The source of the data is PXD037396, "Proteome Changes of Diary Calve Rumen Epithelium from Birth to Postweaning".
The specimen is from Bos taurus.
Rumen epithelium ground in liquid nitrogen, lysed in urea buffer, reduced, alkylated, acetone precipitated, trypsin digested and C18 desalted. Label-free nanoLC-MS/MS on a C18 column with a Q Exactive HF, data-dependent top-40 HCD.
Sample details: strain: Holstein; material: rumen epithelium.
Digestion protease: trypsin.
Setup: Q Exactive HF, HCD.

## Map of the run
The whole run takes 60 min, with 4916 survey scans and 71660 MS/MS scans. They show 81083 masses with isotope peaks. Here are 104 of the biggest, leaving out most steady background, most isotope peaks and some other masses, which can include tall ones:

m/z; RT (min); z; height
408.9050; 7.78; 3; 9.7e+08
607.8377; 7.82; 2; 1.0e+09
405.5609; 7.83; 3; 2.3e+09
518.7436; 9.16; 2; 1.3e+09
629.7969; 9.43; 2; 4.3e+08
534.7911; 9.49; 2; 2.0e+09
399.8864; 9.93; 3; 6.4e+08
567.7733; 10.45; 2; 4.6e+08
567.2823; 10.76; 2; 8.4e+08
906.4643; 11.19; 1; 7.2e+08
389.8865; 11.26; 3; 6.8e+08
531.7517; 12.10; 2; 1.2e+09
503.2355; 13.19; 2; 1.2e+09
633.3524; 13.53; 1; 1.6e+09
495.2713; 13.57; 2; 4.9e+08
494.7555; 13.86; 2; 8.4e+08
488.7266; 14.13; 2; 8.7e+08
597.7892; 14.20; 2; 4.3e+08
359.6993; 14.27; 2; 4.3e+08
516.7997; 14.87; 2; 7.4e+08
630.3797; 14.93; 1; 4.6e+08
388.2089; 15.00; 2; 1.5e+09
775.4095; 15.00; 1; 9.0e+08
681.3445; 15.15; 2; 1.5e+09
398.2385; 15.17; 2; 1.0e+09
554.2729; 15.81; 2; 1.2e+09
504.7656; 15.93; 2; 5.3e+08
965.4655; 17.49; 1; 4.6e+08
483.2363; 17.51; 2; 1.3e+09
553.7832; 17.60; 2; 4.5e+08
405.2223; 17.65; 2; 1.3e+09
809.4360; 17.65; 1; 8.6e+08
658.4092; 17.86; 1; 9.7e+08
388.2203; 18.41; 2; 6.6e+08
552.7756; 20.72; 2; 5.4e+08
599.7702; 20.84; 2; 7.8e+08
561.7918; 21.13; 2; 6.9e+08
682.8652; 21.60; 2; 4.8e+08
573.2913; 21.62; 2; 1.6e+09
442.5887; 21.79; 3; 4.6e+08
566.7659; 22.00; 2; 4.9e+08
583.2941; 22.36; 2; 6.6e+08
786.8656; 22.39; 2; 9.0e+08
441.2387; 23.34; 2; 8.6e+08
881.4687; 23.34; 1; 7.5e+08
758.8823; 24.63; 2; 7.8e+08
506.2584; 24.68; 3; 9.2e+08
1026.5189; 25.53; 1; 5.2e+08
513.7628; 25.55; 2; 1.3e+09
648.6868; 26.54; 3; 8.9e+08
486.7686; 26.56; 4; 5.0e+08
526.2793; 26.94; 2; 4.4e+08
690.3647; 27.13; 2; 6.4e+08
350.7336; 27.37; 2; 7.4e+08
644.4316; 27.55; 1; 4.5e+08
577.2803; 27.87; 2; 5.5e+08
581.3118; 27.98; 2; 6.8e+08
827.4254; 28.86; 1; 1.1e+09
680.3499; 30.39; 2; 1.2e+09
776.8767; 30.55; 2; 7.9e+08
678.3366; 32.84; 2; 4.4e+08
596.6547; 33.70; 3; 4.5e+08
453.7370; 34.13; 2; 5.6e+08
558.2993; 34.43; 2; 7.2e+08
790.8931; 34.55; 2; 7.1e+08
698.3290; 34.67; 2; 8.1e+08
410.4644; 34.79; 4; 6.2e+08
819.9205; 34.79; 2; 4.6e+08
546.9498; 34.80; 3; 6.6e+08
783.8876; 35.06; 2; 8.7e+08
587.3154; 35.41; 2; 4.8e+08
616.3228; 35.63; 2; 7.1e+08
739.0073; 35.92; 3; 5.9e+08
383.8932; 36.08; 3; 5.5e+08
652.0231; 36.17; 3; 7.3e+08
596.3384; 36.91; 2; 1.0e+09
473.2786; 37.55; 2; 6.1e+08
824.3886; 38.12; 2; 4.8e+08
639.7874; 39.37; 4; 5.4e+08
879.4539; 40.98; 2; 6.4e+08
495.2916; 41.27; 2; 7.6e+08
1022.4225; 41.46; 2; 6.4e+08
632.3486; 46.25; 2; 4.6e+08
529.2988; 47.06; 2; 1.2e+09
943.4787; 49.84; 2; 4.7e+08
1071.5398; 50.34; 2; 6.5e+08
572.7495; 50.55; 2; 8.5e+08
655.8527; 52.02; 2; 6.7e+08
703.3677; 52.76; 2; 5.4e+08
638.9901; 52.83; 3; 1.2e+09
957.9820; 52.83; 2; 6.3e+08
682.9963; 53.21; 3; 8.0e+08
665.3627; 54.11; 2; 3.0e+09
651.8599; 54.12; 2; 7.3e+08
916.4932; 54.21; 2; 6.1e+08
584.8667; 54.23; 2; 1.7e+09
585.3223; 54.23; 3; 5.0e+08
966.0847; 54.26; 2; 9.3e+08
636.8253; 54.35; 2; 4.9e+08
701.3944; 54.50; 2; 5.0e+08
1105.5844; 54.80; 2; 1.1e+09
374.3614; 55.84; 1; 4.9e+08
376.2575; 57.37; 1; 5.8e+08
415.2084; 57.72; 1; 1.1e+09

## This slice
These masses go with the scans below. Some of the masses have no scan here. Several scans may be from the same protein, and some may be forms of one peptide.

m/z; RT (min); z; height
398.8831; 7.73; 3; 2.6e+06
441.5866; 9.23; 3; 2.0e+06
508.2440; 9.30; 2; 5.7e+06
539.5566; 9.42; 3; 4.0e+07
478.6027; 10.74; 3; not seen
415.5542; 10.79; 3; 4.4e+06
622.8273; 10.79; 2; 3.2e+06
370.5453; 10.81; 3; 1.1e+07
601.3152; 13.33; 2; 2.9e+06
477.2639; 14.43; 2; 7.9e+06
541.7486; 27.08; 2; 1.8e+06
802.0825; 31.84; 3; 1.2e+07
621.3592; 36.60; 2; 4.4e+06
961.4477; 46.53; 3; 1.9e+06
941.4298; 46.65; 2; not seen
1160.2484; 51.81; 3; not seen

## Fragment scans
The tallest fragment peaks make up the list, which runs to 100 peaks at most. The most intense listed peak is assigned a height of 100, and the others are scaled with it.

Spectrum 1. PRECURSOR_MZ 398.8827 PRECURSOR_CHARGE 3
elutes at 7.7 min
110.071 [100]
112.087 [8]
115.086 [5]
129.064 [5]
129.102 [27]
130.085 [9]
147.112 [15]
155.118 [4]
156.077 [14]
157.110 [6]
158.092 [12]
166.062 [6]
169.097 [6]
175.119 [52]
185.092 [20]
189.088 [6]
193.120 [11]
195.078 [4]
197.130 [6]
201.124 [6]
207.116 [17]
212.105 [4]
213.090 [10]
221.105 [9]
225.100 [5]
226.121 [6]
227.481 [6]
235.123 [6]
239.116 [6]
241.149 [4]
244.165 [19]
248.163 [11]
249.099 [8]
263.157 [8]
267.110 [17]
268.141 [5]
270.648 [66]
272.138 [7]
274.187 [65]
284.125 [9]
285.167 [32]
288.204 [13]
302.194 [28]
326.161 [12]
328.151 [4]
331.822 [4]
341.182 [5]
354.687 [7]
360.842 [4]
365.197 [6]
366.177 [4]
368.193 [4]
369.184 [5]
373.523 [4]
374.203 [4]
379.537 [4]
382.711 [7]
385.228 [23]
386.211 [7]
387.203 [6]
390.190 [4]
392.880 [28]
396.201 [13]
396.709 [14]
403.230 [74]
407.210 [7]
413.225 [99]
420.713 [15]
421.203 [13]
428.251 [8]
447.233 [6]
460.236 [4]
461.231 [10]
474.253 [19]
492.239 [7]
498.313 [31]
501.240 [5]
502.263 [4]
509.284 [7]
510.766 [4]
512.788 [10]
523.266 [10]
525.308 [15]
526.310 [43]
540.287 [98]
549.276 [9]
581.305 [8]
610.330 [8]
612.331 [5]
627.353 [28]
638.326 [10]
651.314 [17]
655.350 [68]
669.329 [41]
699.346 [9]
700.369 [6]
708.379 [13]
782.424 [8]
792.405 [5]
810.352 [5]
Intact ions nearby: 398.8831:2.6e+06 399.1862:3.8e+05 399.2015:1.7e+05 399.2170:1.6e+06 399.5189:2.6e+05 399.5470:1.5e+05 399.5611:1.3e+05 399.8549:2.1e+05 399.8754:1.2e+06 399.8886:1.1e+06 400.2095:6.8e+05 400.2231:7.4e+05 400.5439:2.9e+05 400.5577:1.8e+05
Interpretation: RQQLEHEVR (0.99)
Fragment annotation:
Imm-H	110.071
b3	413.225
y4	540.287
y3	403.230
b5	655.350
y4++	270.648
y2	274.187
y1	175.119
b4	526.310
y5	669.329
b2	285.167
a4	498.313
prec-H2O+++	392.880
a5	627.353
a3	385.228
int. EH	267.110
b3++	207.116
y5-H2O	651.314
b6++	396.709
b3-NH3	396.201
y5-H2O++	326.161
y1-NH3	158.092
y4-NH3	523.266
b5-NH3	638.326
b7++	461.231
y6	782.424
int. EH-H2O	249.099
Imm-R-NH3	112.087
b4-NH3	509.284
y6-H2O++	382.711
y1-H2O	157.110
b2-NH3	268.141
b6	792.405
b8++	510.766
int. HEV	366.177

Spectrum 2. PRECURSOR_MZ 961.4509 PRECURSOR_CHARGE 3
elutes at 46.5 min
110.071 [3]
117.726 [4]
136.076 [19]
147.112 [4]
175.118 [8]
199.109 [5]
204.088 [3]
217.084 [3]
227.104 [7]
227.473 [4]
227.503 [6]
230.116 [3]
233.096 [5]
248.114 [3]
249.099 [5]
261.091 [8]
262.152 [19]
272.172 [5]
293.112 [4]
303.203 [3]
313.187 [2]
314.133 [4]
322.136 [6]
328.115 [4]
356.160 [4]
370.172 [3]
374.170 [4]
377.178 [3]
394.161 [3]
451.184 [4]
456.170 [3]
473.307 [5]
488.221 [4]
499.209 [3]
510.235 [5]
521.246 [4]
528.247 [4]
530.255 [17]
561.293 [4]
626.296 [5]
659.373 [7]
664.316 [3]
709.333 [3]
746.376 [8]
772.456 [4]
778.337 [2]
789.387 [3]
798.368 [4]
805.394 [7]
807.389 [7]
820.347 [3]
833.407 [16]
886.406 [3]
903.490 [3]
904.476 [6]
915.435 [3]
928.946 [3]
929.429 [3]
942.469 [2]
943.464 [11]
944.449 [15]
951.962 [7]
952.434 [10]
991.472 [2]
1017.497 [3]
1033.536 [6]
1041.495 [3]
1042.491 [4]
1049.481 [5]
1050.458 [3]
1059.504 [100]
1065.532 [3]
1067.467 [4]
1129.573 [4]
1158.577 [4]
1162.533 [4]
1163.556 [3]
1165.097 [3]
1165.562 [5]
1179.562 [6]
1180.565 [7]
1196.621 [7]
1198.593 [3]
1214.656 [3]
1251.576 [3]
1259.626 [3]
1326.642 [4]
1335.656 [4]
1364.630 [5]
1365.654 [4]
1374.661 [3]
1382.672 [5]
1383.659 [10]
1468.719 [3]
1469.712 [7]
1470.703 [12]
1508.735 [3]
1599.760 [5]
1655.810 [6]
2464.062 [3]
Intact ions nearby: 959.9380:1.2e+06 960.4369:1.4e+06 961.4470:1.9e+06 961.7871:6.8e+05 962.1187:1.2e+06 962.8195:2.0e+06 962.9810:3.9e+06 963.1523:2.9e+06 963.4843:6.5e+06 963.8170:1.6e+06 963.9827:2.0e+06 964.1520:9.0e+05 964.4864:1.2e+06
Interpretation: EMLATYETQLAQEDTVPESGQALDSR (0.99)
Fragment annotation:
y10	1059.504
y2	262.152
Imm-Y	136.076
y10++	530.255
y8	833.407
y9-H2O	944.449
b2	261.091
y1	175.118
y7	746.376
y15-H2O++	807.389
int. PE	227.104
b10	1180.565
int. PE-CO	199.109
b9-H2O	1049.481
a2	233.096
y5	561.293
b3-H2O	356.160
y11	1158.577
b9	1067.467
b5-H2O	528.247
b10-H2O	1162.533
int. YE	293.112
y10-H2O++	521.246
b3	374.170
int. PES	314.133
y10-NH3	1042.491
y13	1374.661
y3	377.178
y10-H2O	1041.495
b11	1251.576
y12	1259.626
b9-NH3	1050.458
b6	709.333
b7-H2O	820.347
int. TYE	394.161
int. QLA	313.187
Probably co-isolated: TGYESGEYEMLGEGLGVK (2+), giving y1 147.112, y3 303.203, b3 322.136, b4 451.184, y5 473.307, y7 659.373, y8 772.456, y9 903.490

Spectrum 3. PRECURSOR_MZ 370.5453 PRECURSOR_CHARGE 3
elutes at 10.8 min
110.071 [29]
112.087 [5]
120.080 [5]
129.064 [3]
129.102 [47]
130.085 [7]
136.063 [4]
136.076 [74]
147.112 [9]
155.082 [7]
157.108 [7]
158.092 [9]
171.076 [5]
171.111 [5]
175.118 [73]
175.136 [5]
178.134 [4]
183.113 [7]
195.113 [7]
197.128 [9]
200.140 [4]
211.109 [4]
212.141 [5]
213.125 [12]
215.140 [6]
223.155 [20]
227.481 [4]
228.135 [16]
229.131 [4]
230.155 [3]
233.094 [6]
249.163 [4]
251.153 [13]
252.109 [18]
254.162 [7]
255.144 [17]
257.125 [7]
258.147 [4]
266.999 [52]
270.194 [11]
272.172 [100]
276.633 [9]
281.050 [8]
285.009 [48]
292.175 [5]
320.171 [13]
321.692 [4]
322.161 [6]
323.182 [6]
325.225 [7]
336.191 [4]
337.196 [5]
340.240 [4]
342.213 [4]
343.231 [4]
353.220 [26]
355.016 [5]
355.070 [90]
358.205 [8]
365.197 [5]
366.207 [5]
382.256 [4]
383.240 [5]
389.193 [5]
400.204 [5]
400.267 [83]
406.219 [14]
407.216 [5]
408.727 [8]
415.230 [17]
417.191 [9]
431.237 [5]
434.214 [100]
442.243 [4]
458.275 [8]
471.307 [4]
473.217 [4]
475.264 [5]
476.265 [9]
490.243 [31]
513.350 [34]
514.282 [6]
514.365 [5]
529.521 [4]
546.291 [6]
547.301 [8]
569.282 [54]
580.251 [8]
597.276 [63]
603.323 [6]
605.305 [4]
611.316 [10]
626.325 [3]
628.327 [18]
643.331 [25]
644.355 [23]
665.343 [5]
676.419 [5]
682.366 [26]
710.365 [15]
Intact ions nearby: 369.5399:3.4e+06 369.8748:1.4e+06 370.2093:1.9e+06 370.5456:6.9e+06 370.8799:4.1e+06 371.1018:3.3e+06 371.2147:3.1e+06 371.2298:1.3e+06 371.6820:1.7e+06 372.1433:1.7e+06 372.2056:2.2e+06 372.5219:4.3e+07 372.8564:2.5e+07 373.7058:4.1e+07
Interpretation: RYNYLKPR (0.99)
Fragment annotation:
y2	272.172
b3	434.214
y3	400.267
Imm-Y	136.076
y1	175.118
b4	597.276
a4	569.282
y4	513.350
a5	682.366
y2-NH3	255.144
b5	710.365
a3	406.219
b2	320.171
y1-NH3	158.092
b3-NH3	417.191
b4-NH3	580.251
y1-H2O	157.108
y2-H2O	254.162
y3-NH3	383.240
y5	676.419
Imm-R-NH3	112.087
a2	292.175
y3-H2O	382.256

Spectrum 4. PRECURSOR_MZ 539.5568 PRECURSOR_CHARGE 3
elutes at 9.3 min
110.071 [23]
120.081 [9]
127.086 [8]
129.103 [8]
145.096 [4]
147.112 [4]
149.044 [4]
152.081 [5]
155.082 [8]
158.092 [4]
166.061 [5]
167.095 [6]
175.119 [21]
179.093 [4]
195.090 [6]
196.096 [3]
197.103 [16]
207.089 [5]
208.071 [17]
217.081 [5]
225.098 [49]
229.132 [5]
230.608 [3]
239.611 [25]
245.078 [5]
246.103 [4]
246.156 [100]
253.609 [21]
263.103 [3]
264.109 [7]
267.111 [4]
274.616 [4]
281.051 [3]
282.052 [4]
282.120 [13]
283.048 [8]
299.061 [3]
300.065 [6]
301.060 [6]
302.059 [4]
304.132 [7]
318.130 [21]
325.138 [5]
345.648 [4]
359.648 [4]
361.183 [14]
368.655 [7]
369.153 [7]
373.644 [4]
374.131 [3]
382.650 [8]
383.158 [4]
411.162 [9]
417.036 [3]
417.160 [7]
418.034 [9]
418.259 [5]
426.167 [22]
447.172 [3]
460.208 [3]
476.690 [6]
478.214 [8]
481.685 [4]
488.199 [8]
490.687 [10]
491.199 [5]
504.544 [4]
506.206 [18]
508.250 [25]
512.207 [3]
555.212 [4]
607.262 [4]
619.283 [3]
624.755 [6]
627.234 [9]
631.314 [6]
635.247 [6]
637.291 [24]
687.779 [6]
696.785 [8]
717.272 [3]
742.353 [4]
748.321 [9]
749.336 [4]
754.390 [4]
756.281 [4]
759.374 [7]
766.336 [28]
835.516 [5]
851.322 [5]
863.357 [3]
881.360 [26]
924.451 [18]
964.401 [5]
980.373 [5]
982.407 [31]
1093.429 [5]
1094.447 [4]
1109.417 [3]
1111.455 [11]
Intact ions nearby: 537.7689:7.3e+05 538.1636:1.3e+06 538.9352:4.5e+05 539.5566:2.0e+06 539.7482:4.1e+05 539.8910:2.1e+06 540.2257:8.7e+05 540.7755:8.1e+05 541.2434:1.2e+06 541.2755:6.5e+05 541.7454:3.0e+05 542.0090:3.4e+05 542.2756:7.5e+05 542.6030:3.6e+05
Interpretation: FEEWC[Carbamidomethyl]VEMAEMR (0.65) or another sequence or form (0.35)
Fragment annotation:
y6	766.336
y5	637.291
y1	175.119
y6-H2O	748.321
Imm-F	120.081
b6	851.322
b8-H2O	1093.429
b7	980.373
y1-NH3	158.092

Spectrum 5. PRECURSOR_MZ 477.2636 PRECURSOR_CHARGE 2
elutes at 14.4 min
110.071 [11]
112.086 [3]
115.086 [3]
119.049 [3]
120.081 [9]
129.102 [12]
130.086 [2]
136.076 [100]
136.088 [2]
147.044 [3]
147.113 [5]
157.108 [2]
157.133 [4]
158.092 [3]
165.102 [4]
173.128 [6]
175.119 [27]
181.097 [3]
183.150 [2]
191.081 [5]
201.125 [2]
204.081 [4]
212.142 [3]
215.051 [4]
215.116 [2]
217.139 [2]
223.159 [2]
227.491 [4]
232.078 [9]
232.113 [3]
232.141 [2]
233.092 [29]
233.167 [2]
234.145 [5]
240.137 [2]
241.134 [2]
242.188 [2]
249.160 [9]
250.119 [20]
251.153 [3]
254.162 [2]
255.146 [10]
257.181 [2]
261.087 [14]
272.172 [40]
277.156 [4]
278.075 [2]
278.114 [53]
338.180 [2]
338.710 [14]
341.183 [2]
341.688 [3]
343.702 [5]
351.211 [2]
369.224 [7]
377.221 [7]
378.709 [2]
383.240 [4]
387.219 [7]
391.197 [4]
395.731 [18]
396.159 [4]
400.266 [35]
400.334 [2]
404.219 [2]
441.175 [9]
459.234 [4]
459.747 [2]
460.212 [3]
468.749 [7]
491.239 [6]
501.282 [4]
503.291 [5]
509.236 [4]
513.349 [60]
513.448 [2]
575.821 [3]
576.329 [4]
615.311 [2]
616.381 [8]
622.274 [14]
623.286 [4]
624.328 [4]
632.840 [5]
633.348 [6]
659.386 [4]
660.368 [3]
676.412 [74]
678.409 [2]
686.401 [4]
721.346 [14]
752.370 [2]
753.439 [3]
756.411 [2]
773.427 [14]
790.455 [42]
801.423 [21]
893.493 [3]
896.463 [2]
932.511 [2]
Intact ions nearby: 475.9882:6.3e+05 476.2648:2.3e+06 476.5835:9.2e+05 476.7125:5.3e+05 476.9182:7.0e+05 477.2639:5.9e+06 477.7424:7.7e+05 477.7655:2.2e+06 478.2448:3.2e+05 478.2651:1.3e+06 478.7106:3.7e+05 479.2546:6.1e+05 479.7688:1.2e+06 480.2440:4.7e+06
Compared with scan 3, the neutral mass is about 156.10 Da lighter. The peaks in common include scan 3's y1, y2, y3, y4 and y5. Moved by the same mass: that scan's b3 to 278.114 (b2 here), b4 to 441.175 (b3 here).
Interpretation: YNYLKPR (0.99)
Fragment annotation:
Imm-Y	136.076
y5	676.412
y4	513.349
b2	278.114
y6	790.455
y2	272.172
y3	400.266
y1	175.119
a2	250.119
y6++	395.731
b2-NH3	261.087
y5++	338.710
y6-NH3	773.427
y2-NH3	255.146
int. YL-CO	249.160
b3	441.175
y6-NH3++	387.219
prec-NH3++	468.749
y5-NH3	659.386
int. YL	277.156
int. NYL	391.197
y3-NH3	383.240
Imm-R-NH3	112.086
y1-NH3	158.092
int. LK	242.188
y2-H2O	254.162
y4++	257.181
y1-H2O	157.108

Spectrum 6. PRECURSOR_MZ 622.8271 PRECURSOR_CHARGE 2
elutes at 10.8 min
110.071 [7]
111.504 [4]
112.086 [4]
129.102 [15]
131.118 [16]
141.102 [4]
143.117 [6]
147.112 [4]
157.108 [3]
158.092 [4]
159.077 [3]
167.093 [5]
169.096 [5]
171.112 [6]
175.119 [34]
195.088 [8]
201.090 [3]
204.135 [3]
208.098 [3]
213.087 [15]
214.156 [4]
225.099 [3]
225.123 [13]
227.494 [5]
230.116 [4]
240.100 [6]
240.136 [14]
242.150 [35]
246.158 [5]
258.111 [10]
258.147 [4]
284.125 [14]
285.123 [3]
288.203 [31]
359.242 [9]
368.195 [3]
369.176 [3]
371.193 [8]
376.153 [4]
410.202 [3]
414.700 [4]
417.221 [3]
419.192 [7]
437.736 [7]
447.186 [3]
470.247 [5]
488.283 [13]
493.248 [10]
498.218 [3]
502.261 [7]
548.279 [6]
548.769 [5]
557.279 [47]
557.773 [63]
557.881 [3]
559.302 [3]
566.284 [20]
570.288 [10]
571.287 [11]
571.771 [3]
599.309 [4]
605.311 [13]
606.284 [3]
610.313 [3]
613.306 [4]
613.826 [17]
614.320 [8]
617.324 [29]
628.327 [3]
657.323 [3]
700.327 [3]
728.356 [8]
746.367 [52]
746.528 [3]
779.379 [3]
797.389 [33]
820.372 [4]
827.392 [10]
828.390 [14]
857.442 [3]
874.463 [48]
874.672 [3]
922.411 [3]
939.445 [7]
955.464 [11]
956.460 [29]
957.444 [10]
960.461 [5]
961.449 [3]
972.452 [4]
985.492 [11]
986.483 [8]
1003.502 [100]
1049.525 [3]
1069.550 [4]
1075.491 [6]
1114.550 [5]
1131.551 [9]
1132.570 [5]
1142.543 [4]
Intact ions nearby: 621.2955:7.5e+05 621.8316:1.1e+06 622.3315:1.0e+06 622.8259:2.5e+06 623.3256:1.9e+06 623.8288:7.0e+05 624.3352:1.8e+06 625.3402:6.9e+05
Interpretation: IQEKEEELAR (0.99)
Fragment annotation:
y8	1003.502
y9-NH3++	557.773
y6	746.367
y7	874.463
y9-H2O++	557.279
b2	242.150
y1	175.119
y5	617.324
y9++	566.284
prec-H2O++	613.826
int. EK-H2O	240.136
y4	488.283
b2-NH3	225.123
y8-H2O	985.492
int. QE	258.111
y8-H2O++	493.248
y9	1131.551
y3	359.242
y8-NH3	986.483
b3	371.193
y6-H2O	728.356
prec-NH3++	614.320
y7++	437.736
y8++	502.261
int. QE-H2O	240.100
y9-NH3	1114.550
y2	246.158
int. EK	258.147
y5-H2O	599.309
int. QE-CO	230.116
Imm-R-NH3	112.086
a2	214.156
y1-NH3	158.092
y7-NH3	857.442
b5	628.327
b5-H2O	610.313
y1-H2O	157.108

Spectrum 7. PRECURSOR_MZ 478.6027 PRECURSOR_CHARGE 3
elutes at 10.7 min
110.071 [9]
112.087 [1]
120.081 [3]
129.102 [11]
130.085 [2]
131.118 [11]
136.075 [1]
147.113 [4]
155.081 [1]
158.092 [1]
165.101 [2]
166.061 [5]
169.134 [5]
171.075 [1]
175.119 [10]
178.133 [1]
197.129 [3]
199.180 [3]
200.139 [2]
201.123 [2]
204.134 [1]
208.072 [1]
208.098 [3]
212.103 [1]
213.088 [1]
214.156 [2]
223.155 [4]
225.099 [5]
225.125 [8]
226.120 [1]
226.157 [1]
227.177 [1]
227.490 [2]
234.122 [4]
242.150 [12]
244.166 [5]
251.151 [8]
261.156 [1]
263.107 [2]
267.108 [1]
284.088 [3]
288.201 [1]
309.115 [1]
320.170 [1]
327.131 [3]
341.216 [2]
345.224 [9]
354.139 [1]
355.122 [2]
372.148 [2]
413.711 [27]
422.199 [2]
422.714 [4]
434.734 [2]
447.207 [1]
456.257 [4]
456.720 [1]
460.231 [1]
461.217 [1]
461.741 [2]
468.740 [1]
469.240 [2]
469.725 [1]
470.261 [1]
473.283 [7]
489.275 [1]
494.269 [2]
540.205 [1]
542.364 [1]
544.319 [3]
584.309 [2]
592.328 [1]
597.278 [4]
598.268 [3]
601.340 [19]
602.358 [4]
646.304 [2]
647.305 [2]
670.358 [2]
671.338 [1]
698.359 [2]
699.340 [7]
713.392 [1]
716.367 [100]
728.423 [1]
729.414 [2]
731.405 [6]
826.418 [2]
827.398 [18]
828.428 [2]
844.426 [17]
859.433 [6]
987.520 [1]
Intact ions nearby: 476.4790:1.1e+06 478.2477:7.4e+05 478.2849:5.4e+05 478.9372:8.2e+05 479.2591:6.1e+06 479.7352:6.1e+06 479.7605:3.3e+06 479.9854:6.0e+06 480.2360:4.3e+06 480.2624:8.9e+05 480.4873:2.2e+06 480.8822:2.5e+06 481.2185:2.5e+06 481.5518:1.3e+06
Interpretation: LHPVKPMNTTAPK (0.90)
Fragment annotation:
y1-H2O	129.102
Imm-H	110.071
b2	251.151
y8	859.433
y2	244.166
y1	147.113
a2	223.155
y1-NH3	130.085
y9++	494.269
y2-H2O	226.157
y11++	592.328

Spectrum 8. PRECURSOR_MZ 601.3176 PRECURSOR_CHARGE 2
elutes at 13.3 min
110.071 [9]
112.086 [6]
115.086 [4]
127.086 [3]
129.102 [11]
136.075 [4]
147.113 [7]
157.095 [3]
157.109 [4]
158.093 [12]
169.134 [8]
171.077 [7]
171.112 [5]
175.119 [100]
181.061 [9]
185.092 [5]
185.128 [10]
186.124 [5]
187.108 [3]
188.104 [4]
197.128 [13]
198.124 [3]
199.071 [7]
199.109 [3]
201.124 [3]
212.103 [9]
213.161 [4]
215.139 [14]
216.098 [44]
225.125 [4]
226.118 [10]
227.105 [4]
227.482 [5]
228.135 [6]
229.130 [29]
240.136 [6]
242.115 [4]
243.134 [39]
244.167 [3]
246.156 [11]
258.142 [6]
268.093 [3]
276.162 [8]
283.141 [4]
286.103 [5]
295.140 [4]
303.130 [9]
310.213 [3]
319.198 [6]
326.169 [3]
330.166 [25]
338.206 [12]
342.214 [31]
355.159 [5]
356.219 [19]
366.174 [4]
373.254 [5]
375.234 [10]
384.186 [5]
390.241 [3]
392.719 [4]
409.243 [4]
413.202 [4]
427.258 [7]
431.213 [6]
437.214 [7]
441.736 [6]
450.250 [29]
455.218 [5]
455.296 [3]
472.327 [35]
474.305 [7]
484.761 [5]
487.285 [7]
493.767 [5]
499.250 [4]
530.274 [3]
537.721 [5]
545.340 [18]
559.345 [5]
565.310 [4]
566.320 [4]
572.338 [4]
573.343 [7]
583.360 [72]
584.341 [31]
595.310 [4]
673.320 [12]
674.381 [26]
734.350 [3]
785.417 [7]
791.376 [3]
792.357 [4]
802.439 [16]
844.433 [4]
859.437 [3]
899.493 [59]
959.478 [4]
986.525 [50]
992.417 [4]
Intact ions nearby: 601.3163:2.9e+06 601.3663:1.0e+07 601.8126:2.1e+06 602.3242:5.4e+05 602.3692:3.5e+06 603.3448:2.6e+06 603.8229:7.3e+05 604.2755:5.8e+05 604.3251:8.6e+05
Interpretation: SQSPQEAVVTR (0.90)
Fragment annotation:
y1	175.119
y8	899.493
y9	986.525
b2	216.098
y8++	450.250
y6	674.381
y5	545.340
y7	802.439
y1-NH3	158.093
y3	375.234
b3	303.130
b2-NH3	199.071
y4	474.305
y7-NH3	785.417
y8-NH3++	441.736
Imm-R-NH3	112.086
b3-NH3	286.103
y9++	493.767
y9-H2O++	484.761
int. PQE	355.159
y7-H2O++	392.719
a2	188.104
y1-H2O	157.109

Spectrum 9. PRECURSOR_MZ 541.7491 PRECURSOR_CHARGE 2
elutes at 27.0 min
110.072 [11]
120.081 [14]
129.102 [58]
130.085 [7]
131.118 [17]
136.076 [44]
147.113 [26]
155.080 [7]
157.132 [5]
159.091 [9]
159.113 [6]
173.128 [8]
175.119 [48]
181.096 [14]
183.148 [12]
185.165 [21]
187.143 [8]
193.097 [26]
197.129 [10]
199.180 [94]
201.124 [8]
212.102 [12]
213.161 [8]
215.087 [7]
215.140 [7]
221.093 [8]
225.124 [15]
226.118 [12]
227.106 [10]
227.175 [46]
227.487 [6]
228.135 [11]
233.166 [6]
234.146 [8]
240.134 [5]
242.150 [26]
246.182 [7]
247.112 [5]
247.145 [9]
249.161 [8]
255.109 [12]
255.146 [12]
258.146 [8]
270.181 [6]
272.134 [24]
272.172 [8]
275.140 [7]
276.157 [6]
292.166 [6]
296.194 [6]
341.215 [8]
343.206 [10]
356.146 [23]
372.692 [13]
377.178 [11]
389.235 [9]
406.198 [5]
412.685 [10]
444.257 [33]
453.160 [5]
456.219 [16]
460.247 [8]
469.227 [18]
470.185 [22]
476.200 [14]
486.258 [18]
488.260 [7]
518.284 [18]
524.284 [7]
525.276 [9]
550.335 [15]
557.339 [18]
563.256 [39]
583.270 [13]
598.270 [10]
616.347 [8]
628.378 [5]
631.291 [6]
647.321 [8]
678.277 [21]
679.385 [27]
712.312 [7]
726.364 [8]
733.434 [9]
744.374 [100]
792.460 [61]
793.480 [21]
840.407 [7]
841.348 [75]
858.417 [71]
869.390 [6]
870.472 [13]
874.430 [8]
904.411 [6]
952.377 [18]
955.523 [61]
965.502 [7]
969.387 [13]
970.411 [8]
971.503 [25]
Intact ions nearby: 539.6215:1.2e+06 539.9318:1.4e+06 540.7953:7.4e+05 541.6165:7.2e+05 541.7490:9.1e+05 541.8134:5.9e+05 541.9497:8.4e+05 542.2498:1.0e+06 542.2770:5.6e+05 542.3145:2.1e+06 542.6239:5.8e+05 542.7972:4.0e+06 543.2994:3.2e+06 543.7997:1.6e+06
Interpretation: IQYDWSDR (0.99)
Fragment annotation:
y6	841.348
y1	175.119
Imm-Y	136.076
y4	563.256
b2	242.150
y2-H2O	272.134
y5	678.277
y7-NH3	952.377
b2-NH3	225.124
y7-H2O++	476.200
y3	377.178
Imm-W	159.091
Probably co-isolated: GYLDKETSTALTAPR (3+), giving b2 221.093, y2 272.172, y3 343.206, y4 444.257, y5 557.339, y6 628.378

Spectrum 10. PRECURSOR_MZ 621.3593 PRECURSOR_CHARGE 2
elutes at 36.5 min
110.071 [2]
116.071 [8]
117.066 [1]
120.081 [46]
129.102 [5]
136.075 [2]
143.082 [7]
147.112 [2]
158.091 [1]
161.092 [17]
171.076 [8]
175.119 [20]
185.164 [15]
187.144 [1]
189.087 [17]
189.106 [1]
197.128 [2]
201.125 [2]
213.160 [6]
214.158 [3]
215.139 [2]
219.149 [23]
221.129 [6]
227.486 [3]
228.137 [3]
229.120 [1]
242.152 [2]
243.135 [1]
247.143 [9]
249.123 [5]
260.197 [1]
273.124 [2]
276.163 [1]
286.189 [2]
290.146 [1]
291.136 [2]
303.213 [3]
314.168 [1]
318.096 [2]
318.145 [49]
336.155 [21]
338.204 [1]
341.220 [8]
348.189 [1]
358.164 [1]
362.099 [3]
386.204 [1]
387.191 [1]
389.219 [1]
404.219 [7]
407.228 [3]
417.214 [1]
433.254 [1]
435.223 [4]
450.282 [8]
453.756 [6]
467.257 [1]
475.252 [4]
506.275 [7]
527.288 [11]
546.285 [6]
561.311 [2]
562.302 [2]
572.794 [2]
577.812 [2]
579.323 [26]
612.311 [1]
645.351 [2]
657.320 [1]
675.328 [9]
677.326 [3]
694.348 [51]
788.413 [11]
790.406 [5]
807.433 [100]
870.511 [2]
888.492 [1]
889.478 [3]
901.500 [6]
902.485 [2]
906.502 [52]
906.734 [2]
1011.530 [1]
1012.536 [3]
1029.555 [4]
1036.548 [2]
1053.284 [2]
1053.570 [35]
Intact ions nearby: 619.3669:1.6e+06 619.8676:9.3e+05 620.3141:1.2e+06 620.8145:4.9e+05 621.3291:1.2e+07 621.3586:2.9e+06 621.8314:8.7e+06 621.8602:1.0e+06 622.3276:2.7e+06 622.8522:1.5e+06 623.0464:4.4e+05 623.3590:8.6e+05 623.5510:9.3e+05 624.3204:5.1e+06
Interpretation: LVQLLEAAQEK (0.90)
Fragment annotation:
a2	185.164
y7	788.413
y6	675.328
b3	341.220
y3	404.219
y9-H2O++	506.275
y8	901.500
b2	213.160
y5	546.285
y1-H2O	129.102
y9	1029.555
y4	475.252
y9-NH3	1012.536
y1	147.112
y3-H2O	386.204
y3-NH3	387.191
y9-H2O	1011.530
y6-H2O	657.320

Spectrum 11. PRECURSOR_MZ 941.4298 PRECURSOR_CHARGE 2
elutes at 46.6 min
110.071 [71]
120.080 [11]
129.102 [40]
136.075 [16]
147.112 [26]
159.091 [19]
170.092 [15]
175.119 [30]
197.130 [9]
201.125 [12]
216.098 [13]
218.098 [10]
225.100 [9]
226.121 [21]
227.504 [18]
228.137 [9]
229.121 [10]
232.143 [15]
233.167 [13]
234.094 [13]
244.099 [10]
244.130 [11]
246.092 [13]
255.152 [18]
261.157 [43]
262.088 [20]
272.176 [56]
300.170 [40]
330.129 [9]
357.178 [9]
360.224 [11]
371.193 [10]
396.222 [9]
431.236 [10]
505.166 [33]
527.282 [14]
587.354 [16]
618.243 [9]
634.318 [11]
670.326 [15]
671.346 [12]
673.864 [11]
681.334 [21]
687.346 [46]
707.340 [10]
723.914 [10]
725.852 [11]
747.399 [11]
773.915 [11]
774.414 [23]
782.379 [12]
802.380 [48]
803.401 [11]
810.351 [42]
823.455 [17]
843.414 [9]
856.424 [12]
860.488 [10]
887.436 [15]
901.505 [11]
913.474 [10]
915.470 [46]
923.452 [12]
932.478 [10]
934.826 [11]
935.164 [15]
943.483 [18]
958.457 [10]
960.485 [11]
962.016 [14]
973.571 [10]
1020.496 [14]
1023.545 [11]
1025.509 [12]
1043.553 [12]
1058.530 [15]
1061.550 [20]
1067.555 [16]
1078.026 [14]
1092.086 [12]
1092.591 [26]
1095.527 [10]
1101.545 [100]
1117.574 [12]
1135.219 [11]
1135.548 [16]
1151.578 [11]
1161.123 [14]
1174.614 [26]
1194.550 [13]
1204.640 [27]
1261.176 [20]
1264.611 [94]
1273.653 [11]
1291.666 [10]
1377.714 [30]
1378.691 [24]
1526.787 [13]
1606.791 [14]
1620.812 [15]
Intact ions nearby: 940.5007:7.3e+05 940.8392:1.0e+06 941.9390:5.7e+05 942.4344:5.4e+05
Interpretation: C[Carbamidomethyl]TNELYWLDQQAQGR (0.99)
Fragment annotation:
y9	1101.545
y10	1264.611
y7	802.380
y8	915.470
y6	687.346
b4	505.166
y11	1377.714
y1	175.119
b2	262.088
Imm-W	159.091
Imm-Y	136.075
y6-NH3	670.326
y2	232.143
a2	234.094
y4	431.236
b5	618.243
int. NEL	357.178
Probably co-isolated: WLLSHTEQRPQVAVIC[Carbamidomethyl]GSGLGGLVNK (3+), giving y1 147.112, y2 261.157, b2 300.170, y3 360.224, y6 587.354, y10 901.505, y11 1061.550

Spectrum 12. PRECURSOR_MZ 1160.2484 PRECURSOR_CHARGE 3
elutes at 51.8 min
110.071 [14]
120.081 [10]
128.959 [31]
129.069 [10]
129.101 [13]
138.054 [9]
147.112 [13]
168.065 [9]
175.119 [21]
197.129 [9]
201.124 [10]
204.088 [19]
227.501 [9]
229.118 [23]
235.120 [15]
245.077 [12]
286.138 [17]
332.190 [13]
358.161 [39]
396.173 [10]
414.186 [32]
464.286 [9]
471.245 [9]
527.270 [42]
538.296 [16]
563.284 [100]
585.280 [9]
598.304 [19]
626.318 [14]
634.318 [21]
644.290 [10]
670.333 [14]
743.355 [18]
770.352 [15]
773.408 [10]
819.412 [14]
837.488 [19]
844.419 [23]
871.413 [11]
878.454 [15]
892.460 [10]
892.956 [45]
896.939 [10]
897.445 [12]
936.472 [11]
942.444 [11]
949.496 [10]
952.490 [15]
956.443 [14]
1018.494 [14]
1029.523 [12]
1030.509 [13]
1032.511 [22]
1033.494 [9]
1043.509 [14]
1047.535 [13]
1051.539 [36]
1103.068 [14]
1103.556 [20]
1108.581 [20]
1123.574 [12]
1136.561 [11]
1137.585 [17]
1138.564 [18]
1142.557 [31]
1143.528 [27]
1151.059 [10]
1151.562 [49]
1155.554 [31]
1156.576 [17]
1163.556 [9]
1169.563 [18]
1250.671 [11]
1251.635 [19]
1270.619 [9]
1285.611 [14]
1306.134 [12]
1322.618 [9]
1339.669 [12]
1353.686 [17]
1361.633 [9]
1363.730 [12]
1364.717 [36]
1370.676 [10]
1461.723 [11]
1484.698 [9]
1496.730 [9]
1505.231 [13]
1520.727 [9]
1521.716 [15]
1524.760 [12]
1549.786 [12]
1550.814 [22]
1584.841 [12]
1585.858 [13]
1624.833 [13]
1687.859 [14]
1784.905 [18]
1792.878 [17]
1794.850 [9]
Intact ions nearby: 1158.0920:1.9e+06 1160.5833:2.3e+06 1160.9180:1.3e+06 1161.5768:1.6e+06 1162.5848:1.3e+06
Interpretation: LDELSSQGFGTELPLVGQQVEQHNVFHNEVK (0.90)
Fragment annotation:
b3	358.161
y18++	1051.539
b2	229.118
y10	1251.635
b25++	1353.686
y15	1792.878
Imm-H	110.071
y5	626.318
y1-H2O	129.101
y1	147.112
y15++ M+1	897.445
y9	1123.574
y12-H2O	1461.723
Imm-F	120.081
y6	773.408
y15++	896.939
a2	201.124
b4	471.245
Probably co-isolated: KEEQEVQATLESEEVDLNAGLHGNWTLENAK (3+), giving b5 644.290, b6 743.355, b7 871.413, y9 1032.511, y10 1169.563, y12 1339.669, y14 1524.760

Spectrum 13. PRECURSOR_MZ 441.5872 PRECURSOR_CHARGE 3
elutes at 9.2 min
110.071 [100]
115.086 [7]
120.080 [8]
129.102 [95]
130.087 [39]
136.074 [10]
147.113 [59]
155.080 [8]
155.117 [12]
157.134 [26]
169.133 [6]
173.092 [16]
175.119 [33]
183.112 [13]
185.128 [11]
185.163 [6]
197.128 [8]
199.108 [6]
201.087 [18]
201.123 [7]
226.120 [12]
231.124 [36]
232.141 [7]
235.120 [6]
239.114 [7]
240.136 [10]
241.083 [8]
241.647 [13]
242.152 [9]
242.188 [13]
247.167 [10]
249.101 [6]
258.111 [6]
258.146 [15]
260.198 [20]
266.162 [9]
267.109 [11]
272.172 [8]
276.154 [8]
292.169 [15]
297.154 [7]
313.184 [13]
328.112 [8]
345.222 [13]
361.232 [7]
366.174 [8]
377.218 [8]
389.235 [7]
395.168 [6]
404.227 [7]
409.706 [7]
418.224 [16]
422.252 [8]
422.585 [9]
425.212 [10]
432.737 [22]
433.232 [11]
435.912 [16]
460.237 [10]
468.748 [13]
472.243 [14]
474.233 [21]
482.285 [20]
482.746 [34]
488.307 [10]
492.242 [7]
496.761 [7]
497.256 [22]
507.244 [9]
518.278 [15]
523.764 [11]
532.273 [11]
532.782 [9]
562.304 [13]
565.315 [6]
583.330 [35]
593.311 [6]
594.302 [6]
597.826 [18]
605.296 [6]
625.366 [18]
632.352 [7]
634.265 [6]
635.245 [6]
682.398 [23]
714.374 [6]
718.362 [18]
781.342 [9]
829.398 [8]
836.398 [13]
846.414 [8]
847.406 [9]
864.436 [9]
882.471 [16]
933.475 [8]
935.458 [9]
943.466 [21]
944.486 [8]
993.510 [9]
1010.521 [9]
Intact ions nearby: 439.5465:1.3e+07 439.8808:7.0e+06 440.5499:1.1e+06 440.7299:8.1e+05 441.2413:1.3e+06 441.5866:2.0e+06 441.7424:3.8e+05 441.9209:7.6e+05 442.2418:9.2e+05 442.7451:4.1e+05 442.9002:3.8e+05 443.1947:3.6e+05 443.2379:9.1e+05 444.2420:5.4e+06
Interpretation: KALQEQHEVLK (0.99)
Fragment annotation:
Imm-H	110.071
y1-H2O	129.102
y1	147.113
y1-NH3	130.087
b8++	482.746
y7-H2O++	432.737
y8-NH3++	497.256
b8-NH3++	474.233
y2	260.198
y5	625.366
y10++	597.826
y7	882.471
b7++	418.224
prec-NH3+++	435.912
y5++	313.184
b2-NH3	183.112
y9++	562.304
b9-NH3++	523.764
b9++	532.273
y7-NH3++	433.232
y4	488.307
y8-NH3	993.510
y8	1010.521
int. HEV	366.174
y6++	377.218
b7-NH3++	409.706
y8-H2O++	496.761
int. EQH	395.168
Probably co-isolated: LKHPQAEEIEK (3+), giving b2 242.188, y2 276.154, y3 389.235, y4 518.278, y6 718.362, y7 846.414, b8 933.475, y8 943.466

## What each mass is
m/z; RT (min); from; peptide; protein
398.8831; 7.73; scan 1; RQQLEHEVR; PPL
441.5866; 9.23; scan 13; KALQEQHEVLK; PPL
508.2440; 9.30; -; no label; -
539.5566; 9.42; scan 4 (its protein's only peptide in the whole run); FEEWC[Carbamidomethyl]VEMAEMR (uncertain); USP48, if the peptide is right (rests on one peptide)
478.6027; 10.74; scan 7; LHPVKPMNTTAPK; RAB11FIP1
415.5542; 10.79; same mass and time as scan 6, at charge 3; IQEKEEELAR; PPL
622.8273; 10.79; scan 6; IQEKEEELAR; PPL
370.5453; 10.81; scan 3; RYNYLKPR; ATP5ME
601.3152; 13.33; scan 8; SQSPQEAVVTR; PPL
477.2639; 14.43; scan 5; YNYLKPR; ATP5ME
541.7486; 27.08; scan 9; IQYDWSDR; PPL
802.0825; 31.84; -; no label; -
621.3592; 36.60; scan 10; LVQLLEAAQEK; PPL
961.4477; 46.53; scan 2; EMLATYETQLAQEDTVPESGQALDSR; PPL
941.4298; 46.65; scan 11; C[Carbamidomethyl]TNELYWLDQQAQGR; PPL
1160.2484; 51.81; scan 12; LDELSSQGFGTELPLVGQQVEQHNVFHNEVK; PPL

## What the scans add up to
- Scans 1, 2, 6, 8, 9, 10, 11, 12 and 13: 9 peptides of Periplakin (PPL, F1N2K8). These scans cover residues 261-291, 333-355, 593-603, 712-722, 738-763, 1018-1026, 1037-1047 and 1448-1457 of its 1871 residues.
- Scans 3 and 5: 2 peptides of ATP synthase F(0) complex subunit e, mitochondrial (ATP5ME, Q00361). These scans cover residues 29-36 of its 71 residues.